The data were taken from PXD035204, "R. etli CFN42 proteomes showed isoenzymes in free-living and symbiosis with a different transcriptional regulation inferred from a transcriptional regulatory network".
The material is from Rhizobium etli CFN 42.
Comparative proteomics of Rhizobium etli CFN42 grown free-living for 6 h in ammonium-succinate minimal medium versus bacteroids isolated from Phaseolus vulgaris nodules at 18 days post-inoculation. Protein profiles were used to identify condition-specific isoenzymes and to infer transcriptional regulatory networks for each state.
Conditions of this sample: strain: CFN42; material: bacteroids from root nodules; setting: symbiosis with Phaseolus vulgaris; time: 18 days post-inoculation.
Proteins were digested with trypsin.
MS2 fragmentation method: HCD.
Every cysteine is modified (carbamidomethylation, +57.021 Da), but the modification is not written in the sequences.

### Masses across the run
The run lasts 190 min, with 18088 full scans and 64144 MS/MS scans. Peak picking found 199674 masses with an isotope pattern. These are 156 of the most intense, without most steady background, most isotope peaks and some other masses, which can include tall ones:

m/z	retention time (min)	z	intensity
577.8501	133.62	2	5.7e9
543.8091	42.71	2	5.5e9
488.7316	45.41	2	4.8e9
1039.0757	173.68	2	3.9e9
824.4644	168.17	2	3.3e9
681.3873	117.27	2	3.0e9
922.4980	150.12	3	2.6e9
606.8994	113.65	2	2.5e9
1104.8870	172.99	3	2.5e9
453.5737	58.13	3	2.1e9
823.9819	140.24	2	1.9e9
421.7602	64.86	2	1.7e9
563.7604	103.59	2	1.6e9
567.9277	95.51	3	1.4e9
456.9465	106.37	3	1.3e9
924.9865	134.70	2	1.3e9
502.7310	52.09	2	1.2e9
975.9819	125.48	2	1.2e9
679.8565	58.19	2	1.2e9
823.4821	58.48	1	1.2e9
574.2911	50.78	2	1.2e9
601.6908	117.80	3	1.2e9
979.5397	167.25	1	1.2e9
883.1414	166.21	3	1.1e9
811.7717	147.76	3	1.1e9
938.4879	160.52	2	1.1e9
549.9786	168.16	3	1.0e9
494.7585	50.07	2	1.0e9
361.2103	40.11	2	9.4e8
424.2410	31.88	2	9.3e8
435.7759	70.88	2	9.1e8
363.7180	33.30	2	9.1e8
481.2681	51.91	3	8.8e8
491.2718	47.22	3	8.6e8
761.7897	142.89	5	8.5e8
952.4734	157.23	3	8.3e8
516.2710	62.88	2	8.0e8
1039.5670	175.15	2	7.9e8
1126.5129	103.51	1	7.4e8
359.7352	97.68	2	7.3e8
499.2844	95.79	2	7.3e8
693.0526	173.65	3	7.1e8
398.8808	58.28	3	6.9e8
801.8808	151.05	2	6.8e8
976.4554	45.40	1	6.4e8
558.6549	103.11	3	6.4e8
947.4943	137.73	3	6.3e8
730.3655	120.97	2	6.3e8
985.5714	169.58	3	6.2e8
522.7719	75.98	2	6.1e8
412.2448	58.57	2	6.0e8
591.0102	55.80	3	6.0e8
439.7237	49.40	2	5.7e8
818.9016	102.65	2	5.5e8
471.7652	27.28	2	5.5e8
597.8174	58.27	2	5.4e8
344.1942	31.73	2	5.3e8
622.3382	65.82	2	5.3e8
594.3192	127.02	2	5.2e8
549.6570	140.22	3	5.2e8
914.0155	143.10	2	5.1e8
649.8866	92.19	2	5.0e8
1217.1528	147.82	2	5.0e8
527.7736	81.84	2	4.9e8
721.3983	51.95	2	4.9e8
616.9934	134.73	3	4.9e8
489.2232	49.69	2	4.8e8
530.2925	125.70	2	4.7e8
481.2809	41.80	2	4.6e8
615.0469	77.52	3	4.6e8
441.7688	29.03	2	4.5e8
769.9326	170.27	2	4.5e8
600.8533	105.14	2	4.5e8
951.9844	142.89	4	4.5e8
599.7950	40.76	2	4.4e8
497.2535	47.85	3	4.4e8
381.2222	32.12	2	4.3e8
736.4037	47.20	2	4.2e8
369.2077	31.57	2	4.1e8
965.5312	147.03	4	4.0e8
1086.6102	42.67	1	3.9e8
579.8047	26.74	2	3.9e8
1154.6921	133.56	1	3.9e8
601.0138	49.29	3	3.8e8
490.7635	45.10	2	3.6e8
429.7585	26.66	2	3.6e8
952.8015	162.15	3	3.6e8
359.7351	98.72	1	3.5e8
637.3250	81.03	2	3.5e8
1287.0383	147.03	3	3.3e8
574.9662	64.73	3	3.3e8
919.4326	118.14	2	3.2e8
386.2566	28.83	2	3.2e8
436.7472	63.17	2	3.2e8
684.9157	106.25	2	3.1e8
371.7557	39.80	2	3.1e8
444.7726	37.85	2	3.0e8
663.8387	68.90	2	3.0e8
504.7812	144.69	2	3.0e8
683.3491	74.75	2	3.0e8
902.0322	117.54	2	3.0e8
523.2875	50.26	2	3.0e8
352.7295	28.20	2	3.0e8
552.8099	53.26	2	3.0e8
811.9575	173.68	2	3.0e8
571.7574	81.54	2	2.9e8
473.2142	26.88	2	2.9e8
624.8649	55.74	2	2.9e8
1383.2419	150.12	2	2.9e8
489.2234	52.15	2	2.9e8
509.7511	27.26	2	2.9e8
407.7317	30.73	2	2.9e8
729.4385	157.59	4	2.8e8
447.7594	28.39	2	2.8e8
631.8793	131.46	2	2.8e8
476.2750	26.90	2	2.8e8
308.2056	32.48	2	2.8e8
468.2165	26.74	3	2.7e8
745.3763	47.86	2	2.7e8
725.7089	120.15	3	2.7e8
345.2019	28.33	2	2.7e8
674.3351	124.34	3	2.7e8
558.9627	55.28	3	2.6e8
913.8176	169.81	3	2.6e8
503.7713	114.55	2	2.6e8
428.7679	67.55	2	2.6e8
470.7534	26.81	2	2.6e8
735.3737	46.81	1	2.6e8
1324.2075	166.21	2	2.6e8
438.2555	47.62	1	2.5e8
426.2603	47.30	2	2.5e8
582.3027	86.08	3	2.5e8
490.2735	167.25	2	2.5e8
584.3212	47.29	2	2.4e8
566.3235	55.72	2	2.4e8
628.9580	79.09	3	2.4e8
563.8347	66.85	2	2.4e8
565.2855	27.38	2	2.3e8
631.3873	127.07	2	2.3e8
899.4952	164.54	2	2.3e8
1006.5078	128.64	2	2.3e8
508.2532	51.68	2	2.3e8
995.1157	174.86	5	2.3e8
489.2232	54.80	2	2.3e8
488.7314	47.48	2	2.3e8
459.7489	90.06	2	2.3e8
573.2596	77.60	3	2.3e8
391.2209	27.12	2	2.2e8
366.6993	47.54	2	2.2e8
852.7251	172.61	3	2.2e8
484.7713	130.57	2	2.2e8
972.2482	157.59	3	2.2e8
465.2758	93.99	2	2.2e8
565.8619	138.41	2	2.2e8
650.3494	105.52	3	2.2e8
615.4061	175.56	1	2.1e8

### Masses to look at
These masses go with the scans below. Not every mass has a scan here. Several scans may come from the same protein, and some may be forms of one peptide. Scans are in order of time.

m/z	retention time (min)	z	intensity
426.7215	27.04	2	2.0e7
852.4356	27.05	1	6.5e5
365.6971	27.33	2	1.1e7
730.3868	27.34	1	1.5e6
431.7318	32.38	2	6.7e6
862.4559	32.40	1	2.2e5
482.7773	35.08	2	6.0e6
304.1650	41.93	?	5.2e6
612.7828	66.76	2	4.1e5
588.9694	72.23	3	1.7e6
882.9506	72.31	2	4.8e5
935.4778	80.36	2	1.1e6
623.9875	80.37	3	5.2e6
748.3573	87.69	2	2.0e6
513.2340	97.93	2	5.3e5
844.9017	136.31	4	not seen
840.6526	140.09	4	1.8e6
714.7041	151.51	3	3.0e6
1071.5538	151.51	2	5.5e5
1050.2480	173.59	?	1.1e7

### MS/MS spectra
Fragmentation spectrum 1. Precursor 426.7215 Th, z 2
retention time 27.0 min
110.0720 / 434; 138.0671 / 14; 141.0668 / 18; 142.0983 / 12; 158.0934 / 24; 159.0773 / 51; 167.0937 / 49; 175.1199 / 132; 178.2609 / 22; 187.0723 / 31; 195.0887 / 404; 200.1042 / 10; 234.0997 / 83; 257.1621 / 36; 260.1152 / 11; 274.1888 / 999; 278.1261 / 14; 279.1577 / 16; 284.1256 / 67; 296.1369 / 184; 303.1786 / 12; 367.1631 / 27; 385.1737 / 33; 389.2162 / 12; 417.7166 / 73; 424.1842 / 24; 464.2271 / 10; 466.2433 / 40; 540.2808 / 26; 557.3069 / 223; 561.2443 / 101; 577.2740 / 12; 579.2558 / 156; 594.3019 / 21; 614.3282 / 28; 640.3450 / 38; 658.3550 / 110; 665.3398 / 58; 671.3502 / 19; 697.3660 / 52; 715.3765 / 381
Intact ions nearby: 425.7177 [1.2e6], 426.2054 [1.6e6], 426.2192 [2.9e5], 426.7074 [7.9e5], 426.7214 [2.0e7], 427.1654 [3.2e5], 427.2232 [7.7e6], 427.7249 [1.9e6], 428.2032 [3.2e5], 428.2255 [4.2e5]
Match: HGTPADVR - confident
Annotation:
175.1199	y1
274.1888	y2
389.2162	y3
557.3069	y5
279.1577	y5²⁺
658.3550	y6
715.3765	y7
195.0887	b2
296.1369	b3
464.2271	b5
579.2558	b6
158.0934	y1-NH3
257.1621	y2-NH3
540.2808	y5-NH3
640.3450	y6-H2O
697.3660	y7-H2O
278.1261	b3-H2O
561.2443	b6-H2O
167.0937	a2
417.7166	p-H2O²⁺
141.0668	internal GT-H2O
159.0773	internal GT
187.0723	internal AD
284.1256	internal PAD
385.1737	internal TPAD
110.0720	imm. H

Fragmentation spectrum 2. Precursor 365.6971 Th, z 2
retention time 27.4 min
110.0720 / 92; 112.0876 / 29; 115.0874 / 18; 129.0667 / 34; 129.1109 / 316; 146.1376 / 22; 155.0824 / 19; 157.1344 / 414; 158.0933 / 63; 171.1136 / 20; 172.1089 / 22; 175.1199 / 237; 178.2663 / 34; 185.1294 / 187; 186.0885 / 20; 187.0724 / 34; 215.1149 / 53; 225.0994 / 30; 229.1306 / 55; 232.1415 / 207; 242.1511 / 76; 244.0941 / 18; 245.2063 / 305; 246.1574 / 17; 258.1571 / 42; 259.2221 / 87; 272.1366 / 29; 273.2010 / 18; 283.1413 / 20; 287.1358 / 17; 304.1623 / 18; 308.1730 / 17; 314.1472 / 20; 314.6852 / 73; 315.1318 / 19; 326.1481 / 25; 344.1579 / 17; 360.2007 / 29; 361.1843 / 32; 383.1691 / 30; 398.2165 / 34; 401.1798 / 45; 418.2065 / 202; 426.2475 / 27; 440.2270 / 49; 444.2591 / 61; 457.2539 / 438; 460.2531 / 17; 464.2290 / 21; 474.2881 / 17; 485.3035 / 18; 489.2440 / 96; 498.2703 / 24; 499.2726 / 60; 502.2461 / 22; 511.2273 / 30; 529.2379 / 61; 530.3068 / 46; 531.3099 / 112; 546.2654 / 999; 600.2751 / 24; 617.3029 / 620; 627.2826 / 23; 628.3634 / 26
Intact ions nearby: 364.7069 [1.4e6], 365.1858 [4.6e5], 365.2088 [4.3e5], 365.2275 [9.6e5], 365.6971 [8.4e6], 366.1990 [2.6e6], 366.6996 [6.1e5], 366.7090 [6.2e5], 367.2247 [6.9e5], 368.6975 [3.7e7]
Match: LAGAGEGR - confident
Annotation:
175.1199	y1
232.1415	y2
361.1843	y3
418.2065	y4
489.2440	y5
546.2654	y6
617.3029	y7
185.1294	b2
242.1511	b3
158.0933	y1-NH3
215.1149	y2-NH3
344.1579	y3-NH3
401.1798	y4-NH3
529.2379	y6-NH3
600.2751	y7-NH3
157.1344	a2
129.0667	internal AG
186.0885	internal GAG
187.0724	internal GE
244.0941	internal GEG
315.1318	internal GAGE
112.0876	imm. R-NH3

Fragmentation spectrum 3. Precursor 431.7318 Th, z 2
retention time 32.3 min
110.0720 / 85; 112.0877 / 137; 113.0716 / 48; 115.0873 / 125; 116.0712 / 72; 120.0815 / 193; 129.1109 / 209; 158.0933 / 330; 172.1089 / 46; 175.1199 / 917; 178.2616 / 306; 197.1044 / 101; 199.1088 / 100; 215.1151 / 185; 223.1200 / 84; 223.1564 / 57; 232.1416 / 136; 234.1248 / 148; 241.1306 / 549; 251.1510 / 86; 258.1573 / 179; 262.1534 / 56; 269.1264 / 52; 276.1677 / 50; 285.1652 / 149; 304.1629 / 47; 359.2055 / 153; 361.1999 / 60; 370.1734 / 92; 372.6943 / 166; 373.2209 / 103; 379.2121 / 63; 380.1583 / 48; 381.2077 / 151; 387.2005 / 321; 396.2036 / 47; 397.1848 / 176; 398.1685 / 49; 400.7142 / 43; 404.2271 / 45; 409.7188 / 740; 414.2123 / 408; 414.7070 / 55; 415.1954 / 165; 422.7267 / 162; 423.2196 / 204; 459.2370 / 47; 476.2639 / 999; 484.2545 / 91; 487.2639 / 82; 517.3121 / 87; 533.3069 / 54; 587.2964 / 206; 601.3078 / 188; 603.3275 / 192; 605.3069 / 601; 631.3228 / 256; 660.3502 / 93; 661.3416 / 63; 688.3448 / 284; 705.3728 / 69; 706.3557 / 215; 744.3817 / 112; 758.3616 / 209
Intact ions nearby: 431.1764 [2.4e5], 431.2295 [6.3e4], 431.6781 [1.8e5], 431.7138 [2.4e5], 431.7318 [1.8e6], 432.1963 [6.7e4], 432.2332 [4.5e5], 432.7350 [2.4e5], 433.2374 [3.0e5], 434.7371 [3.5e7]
Match: TREPFGR - confident
Annotation:
175.1199	y1
232.1416	y2
379.2121	y3
476.2639	y4
605.3069	y5
381.2077	y6²⁺
258.1573	b2
387.2005	b3
484.2545	b4
631.3228	b5
688.3448	b6
158.0933	y1-NH3
215.1151	y2-NH3
361.1999	y3-H2O
459.2370	y4-NH3
587.2964	y5-H2O
744.3817	y6-NH3
372.6943	y6-NH3²⁺
241.1306	b2-NH3
370.1734	b3-NH3
359.2055	a3
603.3275	a5
660.3502	a6
422.7267	p-H2O²⁺
423.2196	p-NH3²⁺
112.0877	imm. R-NH3
120.0815	imm. F

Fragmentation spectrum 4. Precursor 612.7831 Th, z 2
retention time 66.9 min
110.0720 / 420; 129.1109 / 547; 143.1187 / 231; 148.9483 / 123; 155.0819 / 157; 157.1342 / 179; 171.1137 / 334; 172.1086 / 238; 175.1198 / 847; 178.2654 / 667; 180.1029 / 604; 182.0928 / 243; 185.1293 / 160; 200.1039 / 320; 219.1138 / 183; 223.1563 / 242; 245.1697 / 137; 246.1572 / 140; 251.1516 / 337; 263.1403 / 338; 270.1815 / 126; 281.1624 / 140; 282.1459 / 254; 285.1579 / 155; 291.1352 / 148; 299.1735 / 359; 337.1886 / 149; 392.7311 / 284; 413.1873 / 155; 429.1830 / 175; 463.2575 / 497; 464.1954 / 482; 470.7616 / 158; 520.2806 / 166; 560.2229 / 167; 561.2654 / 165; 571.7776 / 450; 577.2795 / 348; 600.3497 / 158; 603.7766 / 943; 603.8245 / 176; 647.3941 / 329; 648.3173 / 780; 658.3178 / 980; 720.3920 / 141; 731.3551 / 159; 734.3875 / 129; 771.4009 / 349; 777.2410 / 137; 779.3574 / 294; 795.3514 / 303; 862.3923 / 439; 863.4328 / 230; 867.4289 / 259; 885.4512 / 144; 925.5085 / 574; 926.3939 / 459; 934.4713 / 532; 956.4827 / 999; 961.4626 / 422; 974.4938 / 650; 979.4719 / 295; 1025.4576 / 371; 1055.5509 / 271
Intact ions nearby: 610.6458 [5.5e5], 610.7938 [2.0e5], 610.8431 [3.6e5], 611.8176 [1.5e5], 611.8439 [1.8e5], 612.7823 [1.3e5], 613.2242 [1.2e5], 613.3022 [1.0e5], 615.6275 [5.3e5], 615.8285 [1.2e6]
Match: QAVMM[+15.9949]AICER - leaning; alternatively QAVM[+15.9949]MAICER - doubtful
The peaks do not settle the modification site.
Annotation for the first candidate:
175.1198	y1
464.1954	y3
577.2795	y4
648.3173	y5
795.3514	y6
926.3939	y7
1025.4576	y8
200.1039	b2
299.1735	b3
731.3551	y6-CH4SO
862.3923	y7-CH4SO
961.4626	y8-CH4SO
182.0928	b2-H2O
281.1624	b3-H2O
282.1459	b3-NH3
413.1873	b4-NH3
560.2229	b5-NH3
172.1086	a2
603.7766	p-H2O²⁺
Likely co-fragmented peptide: VAVGQLPEEQR [z=2] - b2 171.1137, b3 270.1815, y4 561.2654, y5 658.3178, y6 771.4009, y8 956.4827, y9 1055.5509

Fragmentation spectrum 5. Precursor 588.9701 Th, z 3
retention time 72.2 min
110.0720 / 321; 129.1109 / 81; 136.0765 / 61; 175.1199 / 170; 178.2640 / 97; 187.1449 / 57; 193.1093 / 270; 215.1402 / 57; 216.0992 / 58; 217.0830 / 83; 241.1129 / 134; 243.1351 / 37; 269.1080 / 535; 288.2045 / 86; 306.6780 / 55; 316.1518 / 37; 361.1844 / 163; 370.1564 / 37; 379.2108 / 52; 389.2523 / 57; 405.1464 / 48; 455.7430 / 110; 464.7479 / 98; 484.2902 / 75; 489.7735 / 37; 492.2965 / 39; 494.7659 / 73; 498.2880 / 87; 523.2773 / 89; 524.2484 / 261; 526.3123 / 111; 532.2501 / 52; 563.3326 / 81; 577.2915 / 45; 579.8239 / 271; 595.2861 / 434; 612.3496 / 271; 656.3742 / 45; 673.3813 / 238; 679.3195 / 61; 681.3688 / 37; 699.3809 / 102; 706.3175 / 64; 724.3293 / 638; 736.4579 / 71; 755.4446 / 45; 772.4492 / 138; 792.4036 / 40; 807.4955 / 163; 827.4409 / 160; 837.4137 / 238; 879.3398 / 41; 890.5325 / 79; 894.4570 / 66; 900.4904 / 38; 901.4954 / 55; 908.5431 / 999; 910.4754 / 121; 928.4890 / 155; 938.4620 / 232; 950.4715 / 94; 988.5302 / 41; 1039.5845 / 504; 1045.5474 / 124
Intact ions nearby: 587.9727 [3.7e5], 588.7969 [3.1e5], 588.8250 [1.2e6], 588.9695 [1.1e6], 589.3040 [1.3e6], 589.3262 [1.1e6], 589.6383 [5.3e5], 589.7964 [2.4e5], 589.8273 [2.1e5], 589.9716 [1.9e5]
Match: LRDVQSQTLEAYGER - confident
Annotation:
175.1199	y1
361.1844	y3
524.2484	y4
595.2861	y5
724.3293	y6
837.4137	y7
938.4620	y8
484.2902	b4
612.3496	b5
306.6780	b5²⁺
699.3809	b6
827.4409	b7
928.4890	b8
464.7479	b8²⁺
706.3175	y6-H2O
681.3688	b6-H2O
910.4754	b8-H2O
455.7430	b8-H2O²⁺
900.4904	a8
136.0765	imm. Y

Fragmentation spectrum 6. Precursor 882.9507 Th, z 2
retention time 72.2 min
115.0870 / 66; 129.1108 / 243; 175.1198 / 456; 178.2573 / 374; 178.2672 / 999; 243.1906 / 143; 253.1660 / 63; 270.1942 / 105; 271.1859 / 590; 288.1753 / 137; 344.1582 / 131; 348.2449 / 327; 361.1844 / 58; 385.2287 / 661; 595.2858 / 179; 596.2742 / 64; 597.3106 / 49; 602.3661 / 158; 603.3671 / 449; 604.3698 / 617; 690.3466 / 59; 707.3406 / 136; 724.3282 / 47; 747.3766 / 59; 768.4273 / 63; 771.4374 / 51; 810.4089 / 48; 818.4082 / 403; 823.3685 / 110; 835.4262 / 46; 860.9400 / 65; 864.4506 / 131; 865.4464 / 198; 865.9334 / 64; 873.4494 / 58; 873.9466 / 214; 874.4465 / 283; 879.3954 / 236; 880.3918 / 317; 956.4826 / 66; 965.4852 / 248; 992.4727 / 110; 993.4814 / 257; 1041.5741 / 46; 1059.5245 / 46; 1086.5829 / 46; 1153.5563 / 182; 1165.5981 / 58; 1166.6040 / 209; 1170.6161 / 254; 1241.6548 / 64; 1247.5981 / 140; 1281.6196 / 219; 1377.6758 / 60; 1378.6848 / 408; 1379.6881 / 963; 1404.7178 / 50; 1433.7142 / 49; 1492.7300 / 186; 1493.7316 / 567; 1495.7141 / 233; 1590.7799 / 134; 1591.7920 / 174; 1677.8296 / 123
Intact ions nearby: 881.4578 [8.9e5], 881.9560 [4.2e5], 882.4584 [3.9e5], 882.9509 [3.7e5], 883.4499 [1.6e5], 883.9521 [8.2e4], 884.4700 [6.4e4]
Same neutral mass as scan 5, in a different charge state and at about the same time. Shared peaks include that scan's y1, y3, y5 and y6.
Match: LRDVQSQTLEAYGER - confident
Annotation:
175.1198	y1
361.1844	y3
595.2858	y5
724.3282	y6
1153.5563	y10
1281.6196	y11
1495.7141	y13
270.1942	b2
1041.5741	b9
1170.6161	b10
1241.6548	b11
1404.7178	b12
1590.7799	b14
344.1582	y3-NH3
253.1660	b2-NH3
810.4089	b7-NH3
873.9466	p-H2O²⁺
874.4465	p-NH3²⁺
1591.7920	b14 13C

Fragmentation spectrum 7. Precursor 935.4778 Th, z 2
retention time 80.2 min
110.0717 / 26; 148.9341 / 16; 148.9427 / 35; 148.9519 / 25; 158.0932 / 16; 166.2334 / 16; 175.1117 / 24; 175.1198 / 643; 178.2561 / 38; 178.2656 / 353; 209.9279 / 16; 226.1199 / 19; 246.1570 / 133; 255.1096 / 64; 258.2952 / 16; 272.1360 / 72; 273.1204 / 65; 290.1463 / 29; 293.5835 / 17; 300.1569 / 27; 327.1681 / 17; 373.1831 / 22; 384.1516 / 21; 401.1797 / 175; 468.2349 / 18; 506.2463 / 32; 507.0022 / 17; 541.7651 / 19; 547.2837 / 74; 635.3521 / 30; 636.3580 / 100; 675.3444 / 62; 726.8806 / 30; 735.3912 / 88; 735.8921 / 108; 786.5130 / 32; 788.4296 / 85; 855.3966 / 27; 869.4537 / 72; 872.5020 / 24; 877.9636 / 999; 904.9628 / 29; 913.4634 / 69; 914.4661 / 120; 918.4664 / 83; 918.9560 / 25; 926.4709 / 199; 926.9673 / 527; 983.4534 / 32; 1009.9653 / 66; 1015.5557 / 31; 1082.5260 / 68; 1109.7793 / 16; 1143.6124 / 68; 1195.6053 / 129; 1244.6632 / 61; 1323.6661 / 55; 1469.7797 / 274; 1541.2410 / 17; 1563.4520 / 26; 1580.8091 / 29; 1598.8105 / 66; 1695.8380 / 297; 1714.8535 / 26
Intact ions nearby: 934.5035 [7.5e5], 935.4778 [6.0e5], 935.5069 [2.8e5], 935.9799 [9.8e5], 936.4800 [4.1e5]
Match: DREPQTQQVIQSAVDR - confident
Annotation:
175.1198	y1
290.1463	y2
547.2837	y5
675.3444	y6
788.4296	y7
1015.5557	y9
1143.6124	y10
1244.6632	y11
1469.7797	y13
735.3912	y13²⁺
1598.8105	y14
877.9636	y15²⁺
272.1360	b2
401.1797	b3
855.3966	b7
983.4534	b8
1082.5260	b9
541.7651	b9²⁺
1195.6053	b10
1323.6661	b11
1580.8091	b14
1695.8380	b15
158.0932	y1-NH3
273.1204	y2-NH3
726.8806	y13-NH3²⁺
869.4537	y15-NH3²⁺
255.1096	b2-NH3
384.1516	b3-NH3
373.1831	a3
926.4709	p-H2O²⁺
926.9673	p-NH3²⁺
226.1199	internal PQ
327.1681	internal PQT
735.8921	y13²⁺ 13C

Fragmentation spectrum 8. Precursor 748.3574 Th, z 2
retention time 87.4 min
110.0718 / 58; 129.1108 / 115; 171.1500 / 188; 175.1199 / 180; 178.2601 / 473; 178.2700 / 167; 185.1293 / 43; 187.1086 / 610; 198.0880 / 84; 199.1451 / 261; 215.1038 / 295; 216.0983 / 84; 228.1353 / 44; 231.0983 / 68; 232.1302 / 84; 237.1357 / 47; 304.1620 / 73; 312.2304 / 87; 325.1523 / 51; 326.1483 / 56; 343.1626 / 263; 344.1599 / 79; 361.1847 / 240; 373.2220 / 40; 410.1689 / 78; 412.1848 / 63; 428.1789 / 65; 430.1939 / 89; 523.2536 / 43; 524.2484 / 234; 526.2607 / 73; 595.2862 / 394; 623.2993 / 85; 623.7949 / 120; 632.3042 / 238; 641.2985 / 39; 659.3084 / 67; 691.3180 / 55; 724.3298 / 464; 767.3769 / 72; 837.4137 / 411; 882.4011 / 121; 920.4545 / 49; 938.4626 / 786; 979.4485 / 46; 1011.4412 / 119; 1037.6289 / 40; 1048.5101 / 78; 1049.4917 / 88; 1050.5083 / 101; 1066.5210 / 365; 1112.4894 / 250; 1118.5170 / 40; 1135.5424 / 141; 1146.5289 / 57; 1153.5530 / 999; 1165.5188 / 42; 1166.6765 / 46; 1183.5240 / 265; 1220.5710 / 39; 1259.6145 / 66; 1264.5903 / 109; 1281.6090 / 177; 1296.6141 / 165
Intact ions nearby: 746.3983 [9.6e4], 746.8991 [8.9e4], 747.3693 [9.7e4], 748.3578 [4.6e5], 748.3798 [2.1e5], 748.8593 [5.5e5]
Compared with scan 6, this peptide measures about 269.19 Da lighter. Recurring here: scan 6's y1, y3, y5, y6, y10 and y11.
Match: DVQSQTLEAYGER - confident
Annotation:
175.1199	y1
304.1620	y2
361.1847	y3
524.2484	y4
595.2862	y5
724.3298	y6
837.4137	y7
938.4626	y8
1066.5210	y9
1153.5530	y10
1281.6090	y11
215.1038	b2
343.1626	b3
430.1939	b4
659.3084	b6
344.1599	y3-NH3
920.4545	y8-H2O
1048.5101	y9-H2O
1049.4917	y9-NH3
1264.5903	y11-NH3
632.3042	y11-H2O²⁺
325.1523	b3-H2O
412.1848	b4-H2O
187.1086	a2
198.0880	internal QS-H2O
216.0983	internal QS
228.1353	internal VQ
Likely co-fragmented peptide: VVIATEDNSYVER [z=2] - b2 199.1451, b3 312.2304, y6 767.3769, y7 882.4011, y8 1011.4412, y9 1112.4894, y10 1183.5240, y11 1296.6141

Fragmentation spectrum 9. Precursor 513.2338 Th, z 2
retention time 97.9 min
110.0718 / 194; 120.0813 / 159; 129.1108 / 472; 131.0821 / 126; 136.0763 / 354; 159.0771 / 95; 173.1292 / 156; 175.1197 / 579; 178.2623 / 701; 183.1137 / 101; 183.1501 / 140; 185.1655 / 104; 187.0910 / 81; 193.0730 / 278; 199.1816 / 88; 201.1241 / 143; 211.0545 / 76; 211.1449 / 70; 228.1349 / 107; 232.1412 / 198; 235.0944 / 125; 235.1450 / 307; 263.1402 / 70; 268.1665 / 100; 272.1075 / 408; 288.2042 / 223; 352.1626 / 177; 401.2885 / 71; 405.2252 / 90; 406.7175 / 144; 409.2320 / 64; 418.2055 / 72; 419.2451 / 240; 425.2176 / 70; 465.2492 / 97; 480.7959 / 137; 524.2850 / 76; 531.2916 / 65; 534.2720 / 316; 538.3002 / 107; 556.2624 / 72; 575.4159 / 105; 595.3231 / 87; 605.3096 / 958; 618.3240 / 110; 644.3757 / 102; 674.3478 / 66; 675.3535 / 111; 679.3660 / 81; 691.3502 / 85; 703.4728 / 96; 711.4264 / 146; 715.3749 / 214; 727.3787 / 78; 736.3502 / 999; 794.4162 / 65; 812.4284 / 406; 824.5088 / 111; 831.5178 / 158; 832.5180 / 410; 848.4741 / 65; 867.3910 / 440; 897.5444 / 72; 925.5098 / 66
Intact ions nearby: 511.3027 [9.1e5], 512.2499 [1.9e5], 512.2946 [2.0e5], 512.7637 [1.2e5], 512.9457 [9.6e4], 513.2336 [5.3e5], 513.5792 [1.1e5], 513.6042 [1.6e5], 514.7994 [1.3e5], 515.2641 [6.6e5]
Match: GTMMADMLR - confident
Annotation:
175.1197	y1
288.2042	y2
419.2451	y3
534.2720	y4
605.3096	y5
736.3502	y6
867.3910	y7
159.0771	b2
272.1075	b3-H2O
131.0821	a2

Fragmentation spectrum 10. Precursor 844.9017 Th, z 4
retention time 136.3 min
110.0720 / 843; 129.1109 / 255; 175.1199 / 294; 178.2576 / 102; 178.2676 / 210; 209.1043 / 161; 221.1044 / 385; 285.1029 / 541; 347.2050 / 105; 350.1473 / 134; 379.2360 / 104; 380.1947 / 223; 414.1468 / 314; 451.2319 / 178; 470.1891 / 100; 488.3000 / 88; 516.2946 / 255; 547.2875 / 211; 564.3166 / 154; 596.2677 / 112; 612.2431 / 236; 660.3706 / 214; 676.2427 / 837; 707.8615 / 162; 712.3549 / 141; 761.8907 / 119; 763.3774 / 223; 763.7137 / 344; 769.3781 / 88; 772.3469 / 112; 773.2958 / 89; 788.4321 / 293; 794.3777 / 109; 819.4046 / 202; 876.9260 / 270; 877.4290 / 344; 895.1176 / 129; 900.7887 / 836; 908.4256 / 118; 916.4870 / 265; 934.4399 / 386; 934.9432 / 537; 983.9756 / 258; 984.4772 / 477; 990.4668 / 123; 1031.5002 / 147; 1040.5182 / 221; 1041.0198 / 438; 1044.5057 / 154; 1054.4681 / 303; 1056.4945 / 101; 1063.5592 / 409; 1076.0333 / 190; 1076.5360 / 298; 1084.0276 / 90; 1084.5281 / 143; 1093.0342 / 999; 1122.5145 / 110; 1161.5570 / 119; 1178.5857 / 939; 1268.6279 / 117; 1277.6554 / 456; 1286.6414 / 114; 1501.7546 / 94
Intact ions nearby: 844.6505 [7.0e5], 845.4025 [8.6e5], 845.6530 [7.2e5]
Match: M[+15.9949]HEFDPPLAHPGEADLTSHVDFQQLAETAR isolated at M+1 - confident
Annotation:
175.1199	y1
347.2050	y3
547.2875	y5
660.3706	y6
788.4321	y7
916.4870	y8
1063.5592	y9
1178.5857	y10
1277.6554	y11
707.8615	y12²⁺
1501.7546	y13
1044.5057	y19²⁺
1093.0342	y20²⁺
1161.5570	y21²⁺
900.7887	y25³⁺
285.1029	b2
414.1468	b3
676.2427	b5
773.2958	b6
1054.4681	b9
596.2677	b10²⁺
1084.0276	y20-H2O²⁺
1084.5281	y20-NH3²⁺
221.1044	b2-CH4SO
350.1473	b3-CH4SO
612.2431	b5-CH4SO
990.4668	b9-CH4SO
209.1043	internal AH
379.2360	internal PPLA
470.1891	internal PGEAD
516.2946	internal PPLAH
110.0720	imm. H

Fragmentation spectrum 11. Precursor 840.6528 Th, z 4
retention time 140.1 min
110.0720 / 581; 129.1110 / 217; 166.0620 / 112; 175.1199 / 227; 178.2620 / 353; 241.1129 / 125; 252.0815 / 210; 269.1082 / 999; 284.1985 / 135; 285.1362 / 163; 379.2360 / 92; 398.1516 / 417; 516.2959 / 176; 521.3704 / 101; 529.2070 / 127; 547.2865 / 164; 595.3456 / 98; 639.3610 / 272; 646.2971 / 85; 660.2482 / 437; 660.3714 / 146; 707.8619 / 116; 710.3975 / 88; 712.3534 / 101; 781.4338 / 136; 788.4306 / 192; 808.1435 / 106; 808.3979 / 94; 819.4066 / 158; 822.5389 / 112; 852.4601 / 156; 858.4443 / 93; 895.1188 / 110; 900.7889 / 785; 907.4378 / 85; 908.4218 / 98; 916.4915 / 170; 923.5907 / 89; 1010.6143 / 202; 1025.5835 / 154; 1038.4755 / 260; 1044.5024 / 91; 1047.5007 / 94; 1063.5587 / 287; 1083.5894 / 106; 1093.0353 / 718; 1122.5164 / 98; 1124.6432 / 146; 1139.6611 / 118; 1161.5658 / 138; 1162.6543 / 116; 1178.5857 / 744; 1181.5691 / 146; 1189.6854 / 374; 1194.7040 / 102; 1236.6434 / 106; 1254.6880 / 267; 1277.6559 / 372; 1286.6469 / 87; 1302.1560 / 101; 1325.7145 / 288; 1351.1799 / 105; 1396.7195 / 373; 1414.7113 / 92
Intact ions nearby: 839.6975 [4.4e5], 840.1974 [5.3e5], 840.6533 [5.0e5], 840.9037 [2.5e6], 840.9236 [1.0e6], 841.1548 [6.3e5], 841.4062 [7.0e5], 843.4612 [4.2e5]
Match: MHEFDPPLAHPGEADLTSHVDFQQLAETAR - confident
Annotation:
175.1199	y1
547.2865	y5
660.3714	y6
788.4306	y7
916.4915	y8
1063.5587	y9
1178.5857	y10
1277.6559	y11
1414.7113	y12
707.8619	y12²⁺
858.4443	y15²⁺
1044.5024	y19²⁺
1093.0353	y20²⁺
1161.5658	y21²⁺
1302.1560	y24²⁺
900.7889	y25³⁺
269.1082	b2
398.1516	b3
660.2482	b5
1038.4755	b9
907.4378	y16-NH3²⁺
241.1129	a2
379.2360	internal PPLA
516.2959	internal PPLAH
529.2070	internal HEFD
110.0720	imm. H

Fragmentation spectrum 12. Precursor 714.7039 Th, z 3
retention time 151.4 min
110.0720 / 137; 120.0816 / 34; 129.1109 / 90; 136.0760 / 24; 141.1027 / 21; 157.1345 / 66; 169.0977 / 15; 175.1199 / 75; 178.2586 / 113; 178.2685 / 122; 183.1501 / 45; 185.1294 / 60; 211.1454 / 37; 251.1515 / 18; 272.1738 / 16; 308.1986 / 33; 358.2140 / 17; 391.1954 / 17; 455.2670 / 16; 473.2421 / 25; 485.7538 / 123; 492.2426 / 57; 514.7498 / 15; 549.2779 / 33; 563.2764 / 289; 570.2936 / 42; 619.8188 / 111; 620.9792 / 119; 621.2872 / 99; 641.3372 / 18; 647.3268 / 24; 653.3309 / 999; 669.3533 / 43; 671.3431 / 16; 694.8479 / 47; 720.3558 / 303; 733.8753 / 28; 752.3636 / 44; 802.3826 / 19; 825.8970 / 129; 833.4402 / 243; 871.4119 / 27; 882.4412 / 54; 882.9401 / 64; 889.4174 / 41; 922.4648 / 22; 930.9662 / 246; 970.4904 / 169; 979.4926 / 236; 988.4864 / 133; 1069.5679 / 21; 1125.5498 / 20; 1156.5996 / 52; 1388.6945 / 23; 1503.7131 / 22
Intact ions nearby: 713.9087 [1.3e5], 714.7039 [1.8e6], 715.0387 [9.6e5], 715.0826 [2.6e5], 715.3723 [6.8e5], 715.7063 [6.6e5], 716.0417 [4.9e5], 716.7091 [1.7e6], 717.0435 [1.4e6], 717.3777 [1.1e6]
Match: IAPPLFDTMSVHLVETSER - confident
Annotation:
175.1199	y1
391.1954	y3
492.2426	y4
621.2872	y5
720.3558	y6
833.4402	y7
485.7538	y8²⁺
1069.5679	y9
1156.5996	y10
1388.6945	y12
694.8479	y12²⁺
1503.7131	y13
752.3636	y13²⁺
825.8970	y14²⁺
882.4412	y15²⁺
930.9662	y16²⁺
620.9792	y16³⁺
979.4926	y17²⁺
653.3309	y17³⁺
185.1294	b2
570.2936	y10-NH3²⁺
157.1345	a2
141.1027	internal AP-CO
169.0977	internal AP
183.1501	internal PL-CO
211.1454	internal PL
251.1515	internal HL
308.1986	internal PPL
358.2140	internal PLF
455.2670	internal PPLF
473.2421	internal PLFD
671.3431	internal PPLFDT
110.0720	imm. H
120.0816	imm. F
882.9401	y15²⁺ 13C

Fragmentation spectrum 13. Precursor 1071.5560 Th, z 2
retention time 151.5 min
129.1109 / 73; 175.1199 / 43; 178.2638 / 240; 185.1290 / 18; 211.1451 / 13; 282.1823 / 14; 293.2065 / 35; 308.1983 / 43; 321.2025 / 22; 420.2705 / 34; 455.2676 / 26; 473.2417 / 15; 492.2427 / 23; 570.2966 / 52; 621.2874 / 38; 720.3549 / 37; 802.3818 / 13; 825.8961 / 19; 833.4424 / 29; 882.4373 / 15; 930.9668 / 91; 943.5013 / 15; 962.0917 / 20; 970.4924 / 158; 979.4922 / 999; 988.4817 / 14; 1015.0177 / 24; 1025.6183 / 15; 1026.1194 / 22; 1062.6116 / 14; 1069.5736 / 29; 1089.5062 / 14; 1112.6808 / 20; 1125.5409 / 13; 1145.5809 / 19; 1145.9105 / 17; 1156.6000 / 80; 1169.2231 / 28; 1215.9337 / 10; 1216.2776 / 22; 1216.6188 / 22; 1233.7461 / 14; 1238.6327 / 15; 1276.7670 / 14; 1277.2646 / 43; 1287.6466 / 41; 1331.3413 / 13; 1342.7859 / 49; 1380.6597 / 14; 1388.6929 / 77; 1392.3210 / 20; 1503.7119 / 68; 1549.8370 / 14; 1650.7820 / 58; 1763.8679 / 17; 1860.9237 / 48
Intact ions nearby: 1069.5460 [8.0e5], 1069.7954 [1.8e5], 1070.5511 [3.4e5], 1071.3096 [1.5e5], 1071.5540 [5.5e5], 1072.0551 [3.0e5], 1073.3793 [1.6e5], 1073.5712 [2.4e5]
Same neutral mass as scan 12, at another charge and at about the same time. The peaks in common include that scan's y9, y10, y12, y13, y14²⁺, y15²⁺, y16²⁺ and y17²⁺.
Match: IAPPLFDTMSVHLVETSER - confident
Annotation:
175.1199	y1
492.2427	y4
621.2874	y5
720.3549	y6
833.4424	y7
970.4924	y8
1069.5736	y9
1156.6000	y10
1287.6466	y11
1388.6929	y12
1503.7119	y13
1650.7820	y14
825.8961	y14²⁺
1763.8679	y15
882.4373	y15²⁺
1860.9237	y16
930.9668	y16²⁺
979.4922	y17²⁺
1015.0177	y18²⁺
185.1290	b2
282.1823	b3
570.2966	y10-NH3²⁺
211.1451	internal PL
308.1983	internal PPL
455.2676	internal PPLF
473.2417	internal PLFD

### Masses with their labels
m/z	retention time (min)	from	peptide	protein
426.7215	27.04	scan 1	HGTPADVR	Hypothetical conserved protein (Q2K5V0)
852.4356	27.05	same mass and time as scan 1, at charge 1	HGTPADVR	Hypothetical conserved protein (Q2K5V0)
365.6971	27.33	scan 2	LAGAGEGR	Hypothetical conserved protein (Q2K5V0)
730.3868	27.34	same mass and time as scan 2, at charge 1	LAGAGEGR	Hypothetical conserved protein (Q2K5V0)
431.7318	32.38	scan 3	TREPFGR	Hypothetical conserved protein (Q2K5V0)
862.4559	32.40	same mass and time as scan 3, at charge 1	TREPFGR	Hypothetical conserved protein (Q2K5V0)
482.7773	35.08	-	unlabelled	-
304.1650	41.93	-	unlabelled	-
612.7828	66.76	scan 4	QAVMM[+15.9949]AICER (site uncertain)	Hypothetical conserved protein (Q2K5V0)
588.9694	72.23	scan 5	LRDVQSQTLEAYGER	Hypothetical conserved protein (Q2K5V0)
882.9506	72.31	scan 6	LRDVQSQTLEAYGER	Hypothetical conserved protein (Q2K5V0)
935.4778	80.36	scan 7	DREPQTQQVIQSAVDR	Hypothetical conserved protein (Q2K5V0)
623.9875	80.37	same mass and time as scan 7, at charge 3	DREPQTQQVIQSAVDR	Hypothetical conserved protein (Q2K5V0)
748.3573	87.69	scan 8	DVQSQTLEAYGER	Hypothetical conserved protein (Q2K5V0)
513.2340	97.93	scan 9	GTMMADMLR	Hypothetical conserved protein (Q2K5V0)
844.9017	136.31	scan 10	M[+15.9949]HEFDPPLAHPGEADLTSHVDFQQLAETAR isolated at M+1	Hypothetical conserved protein (Q2K5V0)
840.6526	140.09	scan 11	MHEFDPPLAHPGEADLTSHVDFQQLAETAR	Hypothetical conserved protein (Q2K5V0)
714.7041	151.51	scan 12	IAPPLFDTMSVHLVETSER	Hypothetical conserved protein (Q2K5V0)
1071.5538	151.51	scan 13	IAPPLFDTMSVHLVETSER	Hypothetical conserved protein (Q2K5V0)
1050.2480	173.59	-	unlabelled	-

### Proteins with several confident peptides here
- Scans 1, 2, 3, 4, 5, 6, 7, 8, 9, 10, 11, 12 and 13: 10 peptides of Hypothetical conserved protein (RHE_CH03019, Q2K5V0). These scans cover residues 39-45, 74-81, 90-98, 103-136, 221-230, 259-288 and 319-342 of its 366 residues.